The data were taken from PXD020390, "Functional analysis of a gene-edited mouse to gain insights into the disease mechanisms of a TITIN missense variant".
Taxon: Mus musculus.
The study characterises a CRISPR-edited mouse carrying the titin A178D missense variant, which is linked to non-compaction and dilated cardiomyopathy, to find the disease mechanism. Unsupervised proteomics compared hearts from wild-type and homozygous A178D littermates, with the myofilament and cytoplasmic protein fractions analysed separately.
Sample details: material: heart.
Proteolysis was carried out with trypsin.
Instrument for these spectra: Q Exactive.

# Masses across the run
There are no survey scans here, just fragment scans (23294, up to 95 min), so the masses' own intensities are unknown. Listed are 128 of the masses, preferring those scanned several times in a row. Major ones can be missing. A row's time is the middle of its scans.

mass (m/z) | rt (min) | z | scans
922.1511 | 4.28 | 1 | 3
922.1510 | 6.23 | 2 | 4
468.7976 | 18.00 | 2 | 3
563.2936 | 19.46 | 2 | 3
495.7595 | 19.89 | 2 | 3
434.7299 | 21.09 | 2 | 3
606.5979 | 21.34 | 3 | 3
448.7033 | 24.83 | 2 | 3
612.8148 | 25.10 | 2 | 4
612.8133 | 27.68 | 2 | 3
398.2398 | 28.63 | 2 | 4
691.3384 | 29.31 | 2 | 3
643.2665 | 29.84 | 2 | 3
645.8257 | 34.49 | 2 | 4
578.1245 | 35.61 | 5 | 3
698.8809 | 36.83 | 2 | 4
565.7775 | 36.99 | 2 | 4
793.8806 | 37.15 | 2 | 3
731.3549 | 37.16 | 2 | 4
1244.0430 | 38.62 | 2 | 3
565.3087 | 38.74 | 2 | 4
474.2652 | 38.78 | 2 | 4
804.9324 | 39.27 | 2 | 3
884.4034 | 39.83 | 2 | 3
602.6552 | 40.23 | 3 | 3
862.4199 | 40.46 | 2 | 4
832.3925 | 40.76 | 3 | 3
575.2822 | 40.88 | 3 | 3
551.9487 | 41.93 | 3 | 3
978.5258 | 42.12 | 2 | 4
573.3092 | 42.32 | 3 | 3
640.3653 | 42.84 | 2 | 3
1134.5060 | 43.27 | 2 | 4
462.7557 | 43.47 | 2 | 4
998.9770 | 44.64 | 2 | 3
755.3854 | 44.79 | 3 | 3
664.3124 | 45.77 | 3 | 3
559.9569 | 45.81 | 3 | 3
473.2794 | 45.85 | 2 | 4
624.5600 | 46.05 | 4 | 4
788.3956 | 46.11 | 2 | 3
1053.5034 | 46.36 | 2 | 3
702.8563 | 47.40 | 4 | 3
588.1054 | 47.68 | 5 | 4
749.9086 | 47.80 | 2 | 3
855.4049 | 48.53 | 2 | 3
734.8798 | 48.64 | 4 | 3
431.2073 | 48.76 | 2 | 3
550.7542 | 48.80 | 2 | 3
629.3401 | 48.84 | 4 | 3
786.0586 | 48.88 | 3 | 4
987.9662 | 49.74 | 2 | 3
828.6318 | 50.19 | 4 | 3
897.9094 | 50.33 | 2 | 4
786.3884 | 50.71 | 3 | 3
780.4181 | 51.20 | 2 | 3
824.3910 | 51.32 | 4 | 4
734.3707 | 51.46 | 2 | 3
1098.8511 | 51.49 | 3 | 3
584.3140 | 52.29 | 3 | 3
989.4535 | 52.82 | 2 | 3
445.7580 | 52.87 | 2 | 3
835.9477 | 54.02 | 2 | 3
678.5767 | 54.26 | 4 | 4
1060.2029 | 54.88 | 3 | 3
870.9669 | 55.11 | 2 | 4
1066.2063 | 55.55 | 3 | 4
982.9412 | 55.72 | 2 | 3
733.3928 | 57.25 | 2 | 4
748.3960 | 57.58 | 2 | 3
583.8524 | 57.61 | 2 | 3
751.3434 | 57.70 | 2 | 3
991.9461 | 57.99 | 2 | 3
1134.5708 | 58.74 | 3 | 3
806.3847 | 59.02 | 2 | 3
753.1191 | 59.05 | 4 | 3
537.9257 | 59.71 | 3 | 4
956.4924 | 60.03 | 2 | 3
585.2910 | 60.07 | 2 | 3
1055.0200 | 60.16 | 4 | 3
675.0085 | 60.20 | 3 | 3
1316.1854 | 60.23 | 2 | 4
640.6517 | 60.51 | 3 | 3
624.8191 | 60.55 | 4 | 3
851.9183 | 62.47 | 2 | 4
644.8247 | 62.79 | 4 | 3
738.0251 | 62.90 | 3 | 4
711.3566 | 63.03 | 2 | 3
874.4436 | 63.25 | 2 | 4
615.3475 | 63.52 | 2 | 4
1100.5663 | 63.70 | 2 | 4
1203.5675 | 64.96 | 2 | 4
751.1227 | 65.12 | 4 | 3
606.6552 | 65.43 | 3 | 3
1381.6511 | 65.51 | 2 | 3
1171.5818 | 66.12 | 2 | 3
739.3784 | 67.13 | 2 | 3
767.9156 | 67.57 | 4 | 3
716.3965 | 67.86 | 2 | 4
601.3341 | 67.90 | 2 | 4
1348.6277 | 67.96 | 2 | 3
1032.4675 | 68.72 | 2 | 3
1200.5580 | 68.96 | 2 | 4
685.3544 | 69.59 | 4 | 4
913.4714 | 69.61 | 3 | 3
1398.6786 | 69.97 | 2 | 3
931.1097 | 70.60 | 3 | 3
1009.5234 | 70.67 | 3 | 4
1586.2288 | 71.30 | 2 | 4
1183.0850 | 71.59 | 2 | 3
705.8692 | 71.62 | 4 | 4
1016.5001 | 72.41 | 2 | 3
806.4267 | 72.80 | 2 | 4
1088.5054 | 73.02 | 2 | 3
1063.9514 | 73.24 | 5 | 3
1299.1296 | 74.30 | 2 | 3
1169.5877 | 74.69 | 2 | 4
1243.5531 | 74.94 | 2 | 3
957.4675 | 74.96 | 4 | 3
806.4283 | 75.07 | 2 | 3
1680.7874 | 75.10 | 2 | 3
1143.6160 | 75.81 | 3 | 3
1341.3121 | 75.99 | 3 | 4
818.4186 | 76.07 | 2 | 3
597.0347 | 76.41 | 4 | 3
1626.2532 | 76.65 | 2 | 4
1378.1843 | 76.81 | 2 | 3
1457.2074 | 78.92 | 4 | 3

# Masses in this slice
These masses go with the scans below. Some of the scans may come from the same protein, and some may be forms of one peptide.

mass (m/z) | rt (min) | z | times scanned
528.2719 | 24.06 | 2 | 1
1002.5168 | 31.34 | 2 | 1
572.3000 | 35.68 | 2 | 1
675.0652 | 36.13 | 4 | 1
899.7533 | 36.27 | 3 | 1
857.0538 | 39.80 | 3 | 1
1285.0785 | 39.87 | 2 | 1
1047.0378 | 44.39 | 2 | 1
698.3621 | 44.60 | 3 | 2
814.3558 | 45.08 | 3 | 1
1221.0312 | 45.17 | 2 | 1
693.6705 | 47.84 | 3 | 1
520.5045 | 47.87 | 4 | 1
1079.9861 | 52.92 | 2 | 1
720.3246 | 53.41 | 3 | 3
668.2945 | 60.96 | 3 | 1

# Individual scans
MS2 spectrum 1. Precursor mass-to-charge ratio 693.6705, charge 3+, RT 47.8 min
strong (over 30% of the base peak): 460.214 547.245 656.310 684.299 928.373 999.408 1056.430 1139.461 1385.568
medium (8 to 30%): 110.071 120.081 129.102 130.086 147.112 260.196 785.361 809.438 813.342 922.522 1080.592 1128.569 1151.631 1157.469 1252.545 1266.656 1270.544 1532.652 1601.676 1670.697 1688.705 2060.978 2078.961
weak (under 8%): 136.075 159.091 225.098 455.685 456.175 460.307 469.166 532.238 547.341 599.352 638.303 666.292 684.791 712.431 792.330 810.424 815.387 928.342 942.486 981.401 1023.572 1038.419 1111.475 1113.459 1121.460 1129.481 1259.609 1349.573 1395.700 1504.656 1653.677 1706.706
Sequence: RTSDSHEDAGTLDFSSLLK
Estimated confidence: almost certain, 99%
From: a variant or close relative of Myosin-binding protein C, cardiac-type (Mybpc3, O70468)
Fragment assignments:
110.07	imm(H)
120.08	imm(F)
129.10	y1-18
130.09	y1-17
147.11	y1
225.10	int SH
260.20	y2
455.69	b8-18^2+
456.18	b8-17^2+
460.21	b4
460.31	y4
469.17	int DSHE
547.25	b5
547.34	y5
656.31	a6
666.29	b6-18
684.30	b6
684.79	b13-17^2+
809.44	y7
813.34	b7
922.52	y8
928.37	b8
981.40	b9-18
999.41	b9
1023.57	y9
1038.42	b10-18
1056.43	b10
1080.59	y10
1129.48	a11
1139.46	b11-18
1151.63	y11
1157.47	b11
1252.55	b12-18
1266.66	y12
1270.54	b12
1385.57	b13
1395.70	y13
1504.66	a14
1532.65	b14
1601.68	b15-18
1688.71	b16-18
1706.71	b16

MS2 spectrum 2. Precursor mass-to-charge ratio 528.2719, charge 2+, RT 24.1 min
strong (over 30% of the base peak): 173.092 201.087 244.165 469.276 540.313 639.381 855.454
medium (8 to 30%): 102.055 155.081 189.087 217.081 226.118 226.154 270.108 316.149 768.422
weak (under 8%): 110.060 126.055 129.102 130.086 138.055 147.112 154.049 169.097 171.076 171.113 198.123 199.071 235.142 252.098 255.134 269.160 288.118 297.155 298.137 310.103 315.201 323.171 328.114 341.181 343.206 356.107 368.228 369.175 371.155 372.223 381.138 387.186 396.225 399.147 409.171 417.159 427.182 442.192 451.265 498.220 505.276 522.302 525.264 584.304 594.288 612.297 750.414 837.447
Sequence: AESEVAPGAPK
Estimated confidence: almost certain, 99%
From: a variant or close relative of Myosin-binding protein C, cardiac-type (Mybpc3, O70468)
Fragment assignments:
102.06	imm(E)
129.10	y1-18
130.09	y1-17
147.11	y1
155.08	int PG
169.10	int AP
171.11	int VA
173.09	a2
189.09	int ES-28
199.07	int ES-18
201.09	b2
217.08	int ES
226.12	int APG
226.15	y2-18
235.14	y5^2+
244.17	y2
270.11	b3-18
288.12	b3
297.16	int APGA
298.14	int SEV-18
315.20	y3
316.15	int SEV
323.17	int PGAP
372.22	y4
387.19	int SEVA
399.15	b4-18
417.16	b4
469.28	y5
498.22	b5-18
540.31	y6
639.38	y7
750.41	y8-18
768.42	y8
837.45	y9-18
855.45	y9

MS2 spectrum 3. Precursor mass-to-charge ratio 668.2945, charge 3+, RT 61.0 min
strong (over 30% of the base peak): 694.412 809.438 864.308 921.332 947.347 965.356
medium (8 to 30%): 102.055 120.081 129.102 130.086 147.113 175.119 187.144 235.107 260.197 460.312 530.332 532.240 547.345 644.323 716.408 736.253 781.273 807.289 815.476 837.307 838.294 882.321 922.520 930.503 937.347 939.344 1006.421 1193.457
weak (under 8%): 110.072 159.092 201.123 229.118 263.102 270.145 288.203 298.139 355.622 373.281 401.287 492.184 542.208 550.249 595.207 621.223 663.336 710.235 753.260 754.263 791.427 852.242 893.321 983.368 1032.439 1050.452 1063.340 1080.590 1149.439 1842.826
Sequence: TS[+79.9663]DSHEDAGTLDFSSLLK
Estimated confidence: about even, 50%
Also possible: TSDS[+79.9663]HEDAGTLDFSSLLK (about even, 45%)
These differ only in where the modification sits.
From: a variant or close relative of Myosin-binding protein C, cardiac-type (Mybpc3, O70468)
Fragment assignments, assuming the first:
102.06	imm(E)
110.07	imm(H)
120.08	imm(F)
129.10	y1-18
130.09	y1-17
147.11	y1
187.14	y3^2+
201.12	int SL
229.12	int LD
235.11	int FS
260.20	y2
263.10	int DF
373.28	y3
460.31	y4
492.18	b10-98^2+
547.35	y5
694.41	y6
754.26	b7-98
791.43	y7-18
809.44	y7
852.24	b7
882.32	b9-98
922.52	y8
983.37	b10-98
1063.34	b10-18
1080.59	y10

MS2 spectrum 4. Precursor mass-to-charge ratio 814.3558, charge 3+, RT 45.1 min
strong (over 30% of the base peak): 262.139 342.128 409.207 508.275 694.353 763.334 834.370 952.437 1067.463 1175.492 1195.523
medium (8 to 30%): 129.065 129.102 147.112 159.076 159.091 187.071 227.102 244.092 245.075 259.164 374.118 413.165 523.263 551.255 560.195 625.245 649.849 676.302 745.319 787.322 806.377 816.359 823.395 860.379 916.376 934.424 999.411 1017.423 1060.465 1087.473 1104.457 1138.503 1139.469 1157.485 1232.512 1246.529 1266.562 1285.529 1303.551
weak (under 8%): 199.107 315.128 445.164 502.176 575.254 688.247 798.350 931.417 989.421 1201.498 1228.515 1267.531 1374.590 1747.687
Sequence: ASTGPHPDAPEDAGADEEWVFDK
Estimated confidence: almost certain, 99%
From: a variant or close relative of Myosin-binding protein C, cardiac-type (Mybpc3, O70468)
Fragment assignments:
129.07	int AG
129.10	y1-18
147.11	y1
159.08	b2
159.09	imm(W)
187.07	int DA
199.11	int PE-28
227.10	int PE
244.09	int DAG
245.08	int ED
262.14	y2
315.13	int DAGA
342.13	int PED
374.12	int DEE
409.21	y3
413.17	int DAPE
508.28	y4
523.26	a6
551.26	b6
560.20	int DEEW
625.25	int PDAPED
694.35	y5
763.33	b8
806.38	y6-17
816.36	b9-18
823.40	y6
834.37	b9
931.42	b10
934.42	y7-18
952.44	y7
1060.47	b11
1067.46	y8
1138.50	y9
1157.49	b12-18
1175.49	b12
1195.52	y10
1228.52	b13-18
1246.53	b13
1266.56	y11
1285.53	b14-18
1303.55	b14
1374.59	b15
1747.69	b18

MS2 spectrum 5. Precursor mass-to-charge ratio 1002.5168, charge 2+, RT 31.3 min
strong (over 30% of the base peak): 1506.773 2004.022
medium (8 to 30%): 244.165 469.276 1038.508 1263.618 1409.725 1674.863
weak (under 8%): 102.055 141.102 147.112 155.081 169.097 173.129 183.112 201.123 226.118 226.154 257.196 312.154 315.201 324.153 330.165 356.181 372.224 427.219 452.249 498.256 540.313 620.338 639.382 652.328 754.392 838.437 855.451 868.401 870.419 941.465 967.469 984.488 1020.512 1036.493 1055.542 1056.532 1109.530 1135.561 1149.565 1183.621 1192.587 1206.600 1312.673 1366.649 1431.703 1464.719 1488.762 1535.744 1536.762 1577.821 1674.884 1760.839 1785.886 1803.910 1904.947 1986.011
Against scan 2, the neutral mass is about 948.49 Da heavier. Recurring here: that scan's y1, y2, y3, y4, y5, y6, y7 and y9. Shifted by that mass: scan 2's b2 to 1149.57 (b11 here).
Sequence: VTEPAPPEKAESEVAPGAPK
Estimated confidence: almost certain, 99%
From: a variant or close relative of Myosin-binding protein C, cardiac-type (Mybpc3, O70468)
Fragment assignments:
102.06	imm(E)
141.10	int PA-28
147.11	y1
155.08	int PG
169.10	int PA
173.13	a2
183.11	b2-18
201.12	b2
226.12	int APG
226.15	y2-18
244.17	y2
312.15	b3-18
315.20	y3
324.15	int PPE
330.17	b3
372.22	y4
427.22	b4
452.25	y5-17
469.28	y5
498.26	b5
540.31	y6
620.34	int PAPPEK
639.38	y7
652.33	int PPEKAE
838.44	y9-17
855.45	y9
967.47	y10-17
984.49	y10
1038.51	y11-17
1055.54	y11
1149.57	b11
1183.62	y12
1312.67	y13
1409.73	y14
1464.72	b14
1488.76	y15-18
1506.77	y15
1535.74	b15
1577.82	y16
1674.86	y17
1785.89	y18-18
1803.91	y18
1904.95	y19
2004.02	precursor

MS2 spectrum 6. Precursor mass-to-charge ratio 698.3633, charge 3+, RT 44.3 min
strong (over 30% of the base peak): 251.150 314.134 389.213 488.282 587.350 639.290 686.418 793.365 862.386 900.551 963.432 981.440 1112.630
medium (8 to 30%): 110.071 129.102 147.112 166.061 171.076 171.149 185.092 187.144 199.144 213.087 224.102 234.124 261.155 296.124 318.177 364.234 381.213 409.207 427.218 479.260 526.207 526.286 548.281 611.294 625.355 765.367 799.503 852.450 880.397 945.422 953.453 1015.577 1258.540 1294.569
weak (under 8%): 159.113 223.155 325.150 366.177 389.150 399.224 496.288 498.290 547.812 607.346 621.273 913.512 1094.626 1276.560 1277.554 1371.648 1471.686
Sequence: IHLDC[+57.0215]PGSTPDTIVVVAGNK
Estimated confidence: almost certain, 99%
From: a variant or close relative of Myosin-binding protein C, cardiac-type (Mybpc3, O70468)
Fragment assignments:
110.07	imm(H)
129.10	y1-18
147.11	y1
171.15	int VV-28
185.09	int PD-28
199.14	int VV
213.09	int PD
223.16	a2
251.15	b2
261.16	y2
296.12	int TPD-18
314.13	int TPD
318.18	y3
364.23	b3
366.18	int HLD
389.15	int LDC[+57.0215]
389.21	y4
427.22	int PDTI
479.26	b4
488.28	y5
526.21	int HLDC[+57.0215]
526.29	int PDTIV
547.81	y11-18^2+
587.35	y6
607.35	y12^2+
611.29	a5
625.36	int PDTIVV
639.29	b5
686.42	y7
765.37	a7
793.37	b7
799.50	y8
862.39	b8-18
880.40	b8
900.55	y9
953.45	a9
963.43	b9-18
981.44	b9
1015.58	y10
1094.63	y11-18
1112.63	y11
1276.56	b12-18
1277.55	b12-18 iso1
1294.57	b12

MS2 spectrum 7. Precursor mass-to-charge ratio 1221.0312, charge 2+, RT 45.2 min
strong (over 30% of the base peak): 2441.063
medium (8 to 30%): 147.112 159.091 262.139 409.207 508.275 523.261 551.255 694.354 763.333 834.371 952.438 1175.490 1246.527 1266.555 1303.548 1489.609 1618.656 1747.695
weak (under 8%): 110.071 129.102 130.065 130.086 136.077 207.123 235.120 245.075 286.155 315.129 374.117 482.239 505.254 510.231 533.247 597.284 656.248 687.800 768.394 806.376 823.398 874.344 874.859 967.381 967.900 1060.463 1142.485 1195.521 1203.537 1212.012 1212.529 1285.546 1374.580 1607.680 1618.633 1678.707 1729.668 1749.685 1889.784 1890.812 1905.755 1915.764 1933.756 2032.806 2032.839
The same neutral mass as scan 4, at another charge and at about the same time. The peaks in common include scan 4's y2, y3, y4, y5, y6, y7, y10 and y11.
Sequence: ASTGPHPDAPEDAGADEEWVFDK
Estimated confidence: almost certain, 99%
From: a variant or close relative of Myosin-binding protein C, cardiac-type (Mybpc3, O70468)
Fragment assignments:
110.07	imm(H)
129.10	y1-18
130.09	y1-17
147.11	y1
159.09	imm(W)
207.12	int PH-28
235.12	int PH
245.08	int ED
262.14	y2
286.16	int WV
315.13	int DAGA
374.12	int DEE
409.21	y3
508.28	y4
523.26	a6
533.25	b6-18
551.26	b6
687.80	b15^2+
694.35	y5
763.33	b8
806.38	y6-17
823.40	y6
834.37	b9
874.34	b18^2+
952.44	y7
1060.46	b11
1175.49	b12
1195.52	y10
1212.01	precursor-18^2+
1246.53	b13
1266.56	y11
1285.55	b14-18
1303.55	b14
1374.58	b15
1489.61	b16
1607.68	y14
1618.66	b17
1678.71	y15
1747.70	b18
1915.76	b19-18
2032.84	b20

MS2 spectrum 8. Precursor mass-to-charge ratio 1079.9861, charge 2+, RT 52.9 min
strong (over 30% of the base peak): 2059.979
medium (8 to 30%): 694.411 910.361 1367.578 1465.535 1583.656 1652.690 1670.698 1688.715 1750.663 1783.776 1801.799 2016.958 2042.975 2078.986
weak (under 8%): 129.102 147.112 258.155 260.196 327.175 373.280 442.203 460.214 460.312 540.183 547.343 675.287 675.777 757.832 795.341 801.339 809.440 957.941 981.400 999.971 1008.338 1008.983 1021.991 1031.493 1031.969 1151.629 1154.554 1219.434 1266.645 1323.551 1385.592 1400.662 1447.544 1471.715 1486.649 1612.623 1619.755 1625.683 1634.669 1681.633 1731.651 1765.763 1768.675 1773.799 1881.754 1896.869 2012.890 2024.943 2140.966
Relative to scan 1, the neutral mass is about 79.97 Da heavier. Shared peaks include that scan's y1, y2, y4, y5, y7, y11 and y12. Moved by the same mass: scan 1's b4 to 540.18, b8 to 1008.34, b14 to 1612.62.
Sequence: RTS[+79.9663]DSHEDAGTLDFSSLLK
Estimated confidence: about even, 55%
Also possible: RTSDS[+79.9663]HEDAGTLDFSSLLK (about even, 40%)
These differ only in where the modification sits.
From: a variant or close relative of Myosin-binding protein C, cardiac-type (Mybpc3, O70468)
Fragment assignments, assuming the first:
129.10	y1-18
147.11	y1
258.16	b2
260.20	y2
327.18	b3-98
373.28	y3
442.20	b4-98
460.31	y4
540.18	b4
547.34	y5
694.41	y6
757.83	b14-98^2+
795.34	b7-98
801.34	b15-98^2+
809.44	y7
910.36	b8-98
957.94	b18-98^2+
981.40	b9-98
1008.34	b8
1151.63	y11
1219.43	b11-18
1266.65	y12
1367.58	b13-98
1447.54	b13-18
1612.62	b14
1681.63	b15-18
1688.72	b16-98
1768.68	b16-18
1801.80	b17-98
1881.75	b17-18

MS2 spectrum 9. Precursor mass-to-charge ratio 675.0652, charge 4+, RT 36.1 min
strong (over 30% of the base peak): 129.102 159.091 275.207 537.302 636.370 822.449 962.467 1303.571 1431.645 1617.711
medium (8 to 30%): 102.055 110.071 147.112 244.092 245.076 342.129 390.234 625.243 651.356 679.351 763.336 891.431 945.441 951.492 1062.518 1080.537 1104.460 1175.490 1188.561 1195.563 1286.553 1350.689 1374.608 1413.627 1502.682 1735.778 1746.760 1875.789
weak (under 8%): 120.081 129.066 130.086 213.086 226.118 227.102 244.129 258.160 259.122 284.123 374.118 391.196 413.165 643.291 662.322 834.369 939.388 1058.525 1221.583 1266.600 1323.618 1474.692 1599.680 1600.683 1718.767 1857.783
Against scan 7, the neutral mass is about 256.18 Da heavier. Recurring here: scan 7's y1. Moved by the same mass: that scan's b12 to 1431.65 (b15 here), b13 to 1502.68 (b16 here).
Sequence: KASTGPHPDAPEDAGADEEWVFDKK
Estimated confidence: almost certain, 99%
From: a variant or close relative of Myosin-binding protein C, cardiac-type (Mybpc3, O70468)
Fragment assignments:
102.06	imm(E)
110.07	imm(H)
120.08	imm(F)
129.07	int AG
129.10	y1-18
130.09	y1-17
147.11	y1
159.09	imm(W)
213.09	int PD
227.10	int PE
244.09	int DAG
244.13	int DK
245.08	int ED
275.21	y2
284.12	int PDA
342.13	int PED
374.12	int DEE
390.23	y3
391.20	int FDK
413.17	int DAPE
537.30	y4
625.24	int PDAPED
636.37	y5
643.29	b13-18^2+
651.36	a7
679.35	b7
822.45	y6
891.43	b9
945.44	b10-17
951.49	y7
962.47	b10
1062.52	y8-18
1080.54	y8
1188.56	b12
1195.56	y9
1266.60	y10
1286.55	b13-17
1323.62	y11
1413.63	b15-18
1431.65	b15
1474.69	a16
1502.68	b16
1600.68	b17-17
1617.71	b17
1718.77	a18
1735.78	y15
1746.76	b18
1857.78	b19-18
1875.79	b19

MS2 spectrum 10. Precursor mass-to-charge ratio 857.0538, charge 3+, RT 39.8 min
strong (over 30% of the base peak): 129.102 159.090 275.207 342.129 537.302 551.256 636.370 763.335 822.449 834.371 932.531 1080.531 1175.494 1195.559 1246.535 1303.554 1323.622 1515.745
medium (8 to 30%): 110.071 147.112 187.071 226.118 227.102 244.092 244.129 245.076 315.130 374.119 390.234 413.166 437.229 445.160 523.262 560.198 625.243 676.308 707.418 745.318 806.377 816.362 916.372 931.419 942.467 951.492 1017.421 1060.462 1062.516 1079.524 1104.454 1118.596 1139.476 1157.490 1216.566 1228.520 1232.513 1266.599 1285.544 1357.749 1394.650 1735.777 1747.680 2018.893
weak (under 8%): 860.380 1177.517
Relative to scan 7, the neutral mass is about 128.09 Da heavier. Shared peaks include that scan's b6, b8, b9, b11, b12, b13, b14 and y1. Moved by the same mass: that scan's y2 to 390.23 (y3 here), y3 to 537.30 (y4 here), y4 to 636.37 (y5 here), y5 to 822.45 (y6 here), y6 to 951.49 (y7 here).
Sequence: ASTGPHPDAPEDAGADEEWVFDKK
Estimated confidence: almost certain, 99%
From: a variant or close relative of Myosin-binding protein C, cardiac-type (Mybpc3, O70468)
Fragment assignments:
110.07	imm(H)
129.10	y1-18
147.11	y1
159.09	imm(W)
187.07	int DA
227.10	int PE
244.09	int DAG
244.13	int DK
245.08	int ED
275.21	y2
315.13	int DAGA
342.13	int PED
374.12	int DEE
390.23	y3
413.17	int DAPE
523.26	a6
537.30	y4
551.26	b6
560.20	int DEEW
625.24	int PDAPED
636.37	y5
745.32	b16^2+
763.34	b8
806.38	a9
816.36	b9-18
822.45	y6
834.37	b9
931.42	b10
951.49	y7
1060.46	b11
1062.52	y8-18
1080.53	y8
1157.49	b12-18
1175.49	b12
1195.56	y9
1228.52	b13-18
1246.54	b13
1266.60	y10
1285.54	b14-18
1303.55	b14
1323.62	y11
1394.65	y12
1735.78	y15
2018.89	y18

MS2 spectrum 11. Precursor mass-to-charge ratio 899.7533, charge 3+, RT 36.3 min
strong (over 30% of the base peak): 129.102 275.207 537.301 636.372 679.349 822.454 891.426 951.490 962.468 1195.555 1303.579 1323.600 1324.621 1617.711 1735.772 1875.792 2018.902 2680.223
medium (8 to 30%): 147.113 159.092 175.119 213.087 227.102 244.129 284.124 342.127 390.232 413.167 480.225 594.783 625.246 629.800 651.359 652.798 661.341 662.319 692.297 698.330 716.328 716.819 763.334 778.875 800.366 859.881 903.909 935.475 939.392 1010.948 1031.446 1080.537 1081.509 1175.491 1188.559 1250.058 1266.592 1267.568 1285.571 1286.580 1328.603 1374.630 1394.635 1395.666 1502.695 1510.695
Same neutral mass as scan 9, in a different charge state and at about the same time. Recurring here: that scan's y5, y6, y7, y8, y9, y10, y11 and y15.
Sequence: KASTGPHPDAPEDAGADEEWVFDKK
Estimated confidence: almost certain, 99%
From: a variant or close relative of Myosin-binding protein C, cardiac-type (Mybpc3, O70468)
Fragment assignments:
129.10	y1-18
147.11	y1
159.09	imm(W)
213.09	int PD
227.10	int PE
244.13	int DK
275.21	y2
284.12	int PDA
342.13	int PED
390.23	y3
413.17	int DAPE
537.30	y4
594.78	b12^2+
625.25	int PDAPED
636.37	y5
651.36	a7
661.34	b7-18
662.32	y11^2+
679.35	b7
716.33	b15^2+
800.37	b17-18^2+
822.45	y6
859.88	y15-17^2+
891.43	b9
903.91	y16^2+
951.49	y7
962.47	b10
1031.45	b20^2+
1080.54	y8
1188.56	b12
1195.56	y9
1266.59	y10
1267.57	b24-17^2+
1285.57	b13-18
1286.58	b13-17
1303.58	b13
1323.60	y11
1374.63	b14
1394.64	y12
1502.70	b16
1617.71	b17
1735.77	y15
1875.79	b19
2018.90	y18

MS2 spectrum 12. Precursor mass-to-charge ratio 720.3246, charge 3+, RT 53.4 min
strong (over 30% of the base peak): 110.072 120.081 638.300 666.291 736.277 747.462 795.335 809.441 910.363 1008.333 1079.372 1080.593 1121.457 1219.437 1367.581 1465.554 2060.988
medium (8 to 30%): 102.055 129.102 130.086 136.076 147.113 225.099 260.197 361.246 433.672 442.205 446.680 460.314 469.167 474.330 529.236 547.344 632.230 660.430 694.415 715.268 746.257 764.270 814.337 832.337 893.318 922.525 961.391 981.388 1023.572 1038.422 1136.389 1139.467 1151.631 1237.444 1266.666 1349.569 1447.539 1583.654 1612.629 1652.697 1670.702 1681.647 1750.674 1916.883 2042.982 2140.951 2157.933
Against scan 1, this peptide measures about 79.96 Da heavier. Shared peaks include that scan's y4, y5, y7, y8, y9, y10, y11 and y12. Moved by the same mass: that scan's b6 to 764.27, b7 to 893.32, b8 to 1008.33, b9 to 1079.37, b10 to 1136.39.
Sequence: RTS[+79.9663]DSHEDAGTLDFSSLLK
Estimated confidence: more likely than not, 70%
Also possible: RT[+79.9663]SDSHEDAGTLDFSSLLK (less likely, 15%); anything else (less likely, 15%)
These differ only in where the modification sits.
From: a variant or close relative of Myosin-binding protein C, cardiac-type (Mybpc3, O70468)
Fragment assignments, assuming the first:
102.06	imm(E)
110.07	imm(H)
120.08	imm(F)
129.10	y1-18
130.09	y1-17
147.11	y1
225.10	int SH
260.20	y2
442.21	b4-98
460.31	y4
469.17	int DSHE
529.24	b5-98
547.34	y5
666.29	b6-98
694.42	y6
736.28	a6
746.26	b6-18
764.27	b6
795.34	b7-98
809.44	y7
893.32	b7
910.36	b8-98
922.53	y8
981.39	b9-98
1008.33	b8
1023.57	y9
1038.42	b10-98
1079.37	b9
1080.59	y10
1136.39	b10
1139.47	b11-98
1151.63	y11
1219.44	b11-18
1237.44	b11
1266.67	y12
1367.58	b13-98
1447.54	b13-18
1465.55	b13
1612.63	b14
1681.65	b15-18

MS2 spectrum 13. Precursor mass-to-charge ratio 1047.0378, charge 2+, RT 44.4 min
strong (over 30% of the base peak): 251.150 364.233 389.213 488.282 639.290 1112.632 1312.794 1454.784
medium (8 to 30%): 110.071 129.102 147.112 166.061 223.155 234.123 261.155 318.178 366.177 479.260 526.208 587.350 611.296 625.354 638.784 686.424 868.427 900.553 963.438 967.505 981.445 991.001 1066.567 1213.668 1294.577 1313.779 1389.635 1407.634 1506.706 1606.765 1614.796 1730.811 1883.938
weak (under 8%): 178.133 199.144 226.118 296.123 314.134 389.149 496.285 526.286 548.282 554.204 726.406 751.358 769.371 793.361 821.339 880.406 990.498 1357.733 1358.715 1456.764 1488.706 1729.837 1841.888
Same neutral mass as scan 6, in a different charge state and at about the same time. Shared peaks include scan 6's y2, y3, y4, y5, y6, y7, y9 and y11.
Sequence: IHLDC[+57.0215]PGSTPDTIVVVAGNK
Estimated confidence: almost certain, 99%
From: a variant or close relative of Myosin-binding protein C, cardiac-type (Mybpc3, O70468)
Fragment assignments:
110.07	imm(H)
129.10	y1-18
147.11	y1
199.14	int VV
223.16	a2
251.15	b2
261.16	y2
296.12	int TPD-18
314.13	int TPD
318.18	y3
364.23	b3
366.18	int HLD
389.15	int LDC[+57.0215]
389.21	y4
479.26	b4
488.28	y5
526.21	int HLDC[+57.0215]
526.29	int PDTIV
587.35	y6
611.30	a5
625.35	int PDTIVV
638.78	b12-18^2+
639.29	b5
686.42	y7
793.36	b7
880.41	b8
900.55	y9
963.44	b9-18
981.45	b9
990.50	y19^2+
1112.63	y11
1213.67	y12
1294.58	b12
1357.73	y14
1389.64	b13-18
1407.63	b13
1454.78	y15
1488.71	b14-18
1506.71	b14
1614.80	y16
1729.84	y17

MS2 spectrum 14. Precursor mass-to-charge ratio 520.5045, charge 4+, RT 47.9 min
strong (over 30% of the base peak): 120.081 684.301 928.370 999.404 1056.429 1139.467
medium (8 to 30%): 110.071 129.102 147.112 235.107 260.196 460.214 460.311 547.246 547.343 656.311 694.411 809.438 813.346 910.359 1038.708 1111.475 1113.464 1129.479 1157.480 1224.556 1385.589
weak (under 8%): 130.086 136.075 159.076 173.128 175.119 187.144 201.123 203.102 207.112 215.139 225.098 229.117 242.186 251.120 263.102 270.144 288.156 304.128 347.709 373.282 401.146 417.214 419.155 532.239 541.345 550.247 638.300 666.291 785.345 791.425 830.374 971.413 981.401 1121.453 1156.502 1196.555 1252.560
The same neutral mass as scan 1, in a different charge state and at about the same time. The peaks in common include that scan's b10, b11, b13, y1, y2, y4, y5 and y7.
Sequence: RTSDSHEDAGTLDFSSLLK
Estimated confidence: almost certain, 99%
From: a variant or close relative of Myosin-binding protein C, cardiac-type (Mybpc3, O70468)
Fragment assignments:
110.07	imm(H)
120.08	imm(F)
129.10	y1-18
130.09	y1-17
147.11	y1
159.08	int GT
173.13	int SL-28
187.14	y3^2+
201.12	int SL
207.11	int FS-28
215.14	int TL
225.10	int SH
229.12	int LD
235.11	int FS
242.19	y2-18
260.20	y2
263.10	int DF
270.14	int SSL-18
288.16	int SSL
347.71	y6^2+
373.28	y3
460.21	b4
460.31	y4
547.25	b5
547.34	y5
656.31	a6
666.29	b6-18
684.30	b6
694.41	y6
791.43	y7-18
809.44	y7
813.35	b7
910.36	b8-18
928.37	b8
971.41	a9
981.40	b9-18
999.40	b9
1056.43	b10
1129.48	a11
1139.47	b11-18
1157.48	b11
1252.56	b12-18
1385.59	b13

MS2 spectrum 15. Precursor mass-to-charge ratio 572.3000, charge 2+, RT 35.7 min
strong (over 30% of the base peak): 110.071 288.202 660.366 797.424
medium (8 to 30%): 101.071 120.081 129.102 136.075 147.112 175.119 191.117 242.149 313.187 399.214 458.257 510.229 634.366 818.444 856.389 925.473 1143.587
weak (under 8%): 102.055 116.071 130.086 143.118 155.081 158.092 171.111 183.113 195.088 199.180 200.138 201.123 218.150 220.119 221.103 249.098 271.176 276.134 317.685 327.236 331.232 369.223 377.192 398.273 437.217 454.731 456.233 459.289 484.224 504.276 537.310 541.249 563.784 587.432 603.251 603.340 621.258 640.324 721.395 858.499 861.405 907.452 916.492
Sequence: AFQHGVTDLR
Estimated confidence: almost certain, 99%
From: a variant or close relative of Myosin-binding protein C, cardiac-type (Mybpc3, O70468)
Fragment assignments:
101.07	imm(Q)
110.07	imm(H)
120.08	imm(F)
158.09	y1-17
175.12	y1
183.11	int VT-18
191.12	a2
195.09	int HG
201.12	int VT
271.18	y2-17
276.13	int FQ
288.20	y2
399.21	y7^2+
454.73	y8-17^2+
456.23	a4
484.22	b4
504.28	y4
541.25	b5
563.78	precursor-17^2+
603.34	y5
640.32	b6
660.37	y6
797.42	y7
856.39	b8
925.47	y8
1143.59	precursor

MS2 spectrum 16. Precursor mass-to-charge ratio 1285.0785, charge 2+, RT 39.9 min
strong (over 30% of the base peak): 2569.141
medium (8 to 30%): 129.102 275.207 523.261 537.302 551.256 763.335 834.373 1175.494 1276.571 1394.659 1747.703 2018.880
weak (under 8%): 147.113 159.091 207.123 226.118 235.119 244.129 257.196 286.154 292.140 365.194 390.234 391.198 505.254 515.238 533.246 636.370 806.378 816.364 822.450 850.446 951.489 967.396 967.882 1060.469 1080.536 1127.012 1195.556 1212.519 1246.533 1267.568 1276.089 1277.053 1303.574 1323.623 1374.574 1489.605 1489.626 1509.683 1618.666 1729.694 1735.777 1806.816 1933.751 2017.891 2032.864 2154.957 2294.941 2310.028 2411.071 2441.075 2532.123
Same neutral mass as scan 10, in a different charge state and at about the same time. Recurring here: scan 10's y6, y7, y8, y9, y11, y12, y15 and y18.
Sequence: ASTGPHPDAPEDAGADEEWVFDKK
Estimated confidence: almost certain, 99%
From: a variant or close relative of Myosin-binding protein C, cardiac-type (Mybpc3, O70468)
Fragment assignments:
129.10	y1-18
147.11	y1
159.09	imm(W)
207.12	int PH-28
235.12	int PH
244.13	int DK
257.20	y2-18
275.21	y2
286.15	int WV
292.14	int GPH
390.23	y3
391.20	int FDK
523.26	a6
533.25	b6-18
537.30	y4
551.26	b6
636.37	y5
763.34	b8
806.38	a9
816.36	b9-18
822.45	y6
834.37	b9
951.49	y7
967.40	b19^2+
1060.47	b11
1080.54	y8
1127.01	y20^2+
1175.49	b12
1195.56	y9
1246.53	b13
1276.57	precursor-17^2+
1323.62	y11
1394.66	y12
1489.63	b16
1509.68	y13
1618.67	b17
1729.69	b18-18
1735.78	y15
1747.70	b18
1806.82	y16
2018.88	y18
2032.86	b20
2294.94	b22
2310.03	y21
2411.07	y22
2569.14	precursor

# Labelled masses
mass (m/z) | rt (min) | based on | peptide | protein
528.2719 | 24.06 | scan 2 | AESEVAPGAPK | a variant or close relative of Mybpc3
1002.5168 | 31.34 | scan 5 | VTEPAPPEKAESEVAPGAPK | a variant or close relative of Mybpc3
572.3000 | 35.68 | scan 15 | AFQHGVTDLR | a variant or close relative of Mybpc3
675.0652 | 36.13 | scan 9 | KASTGPHPDAPEDAGADEEWVFDKK | a variant or close relative of Mybpc3
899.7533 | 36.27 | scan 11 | KASTGPHPDAPEDAGADEEWVFDKK | a variant or close relative of Mybpc3
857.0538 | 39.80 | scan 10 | ASTGPHPDAPEDAGADEEWVFDKK | a variant or close relative of Mybpc3
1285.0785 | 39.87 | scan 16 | ASTGPHPDAPEDAGADEEWVFDKK | a variant or close relative of Mybpc3
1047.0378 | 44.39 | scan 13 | IHLDC[+57.0215]PGSTPDTIVVVAGNK | a variant or close relative of Mybpc3
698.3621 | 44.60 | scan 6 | IHLDC[+57.0215]PGSTPDTIVVVAGNK | a variant or close relative of Mybpc3
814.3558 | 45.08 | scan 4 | ASTGPHPDAPEDAGADEEWVFDK | a variant or close relative of Mybpc3
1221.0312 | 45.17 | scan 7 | ASTGPHPDAPEDAGADEEWVFDK | a variant or close relative of Mybpc3
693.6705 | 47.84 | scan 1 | RTSDSHEDAGTLDFSSLLK | a variant or close relative of Mybpc3
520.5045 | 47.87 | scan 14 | RTSDSHEDAGTLDFSSLLK | a variant or close relative of Mybpc3
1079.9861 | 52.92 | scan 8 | RTS[+79.9663]DSHEDAGTLDFSSLLK (site uncertain) | a variant or close relative of Mybpc3
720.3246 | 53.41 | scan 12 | RTS[+79.9663]DSHEDAGTLDFSSLLK (site uncertain) | a variant or close relative of Mybpc3
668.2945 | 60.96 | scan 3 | TS[+79.9663]DSHEDAGTLDFSSLLK (site uncertain) | a variant or close relative of Mybpc3

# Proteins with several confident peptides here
- Scans 1, 2, 3, 4, 5, 6, 7, 8, 9, 10, 11, 12, 13, 14, 15 and 16: 9 peptides of Myosin-binding protein C, cardiac-type (Mybpc3, O70468) or of its close relatives.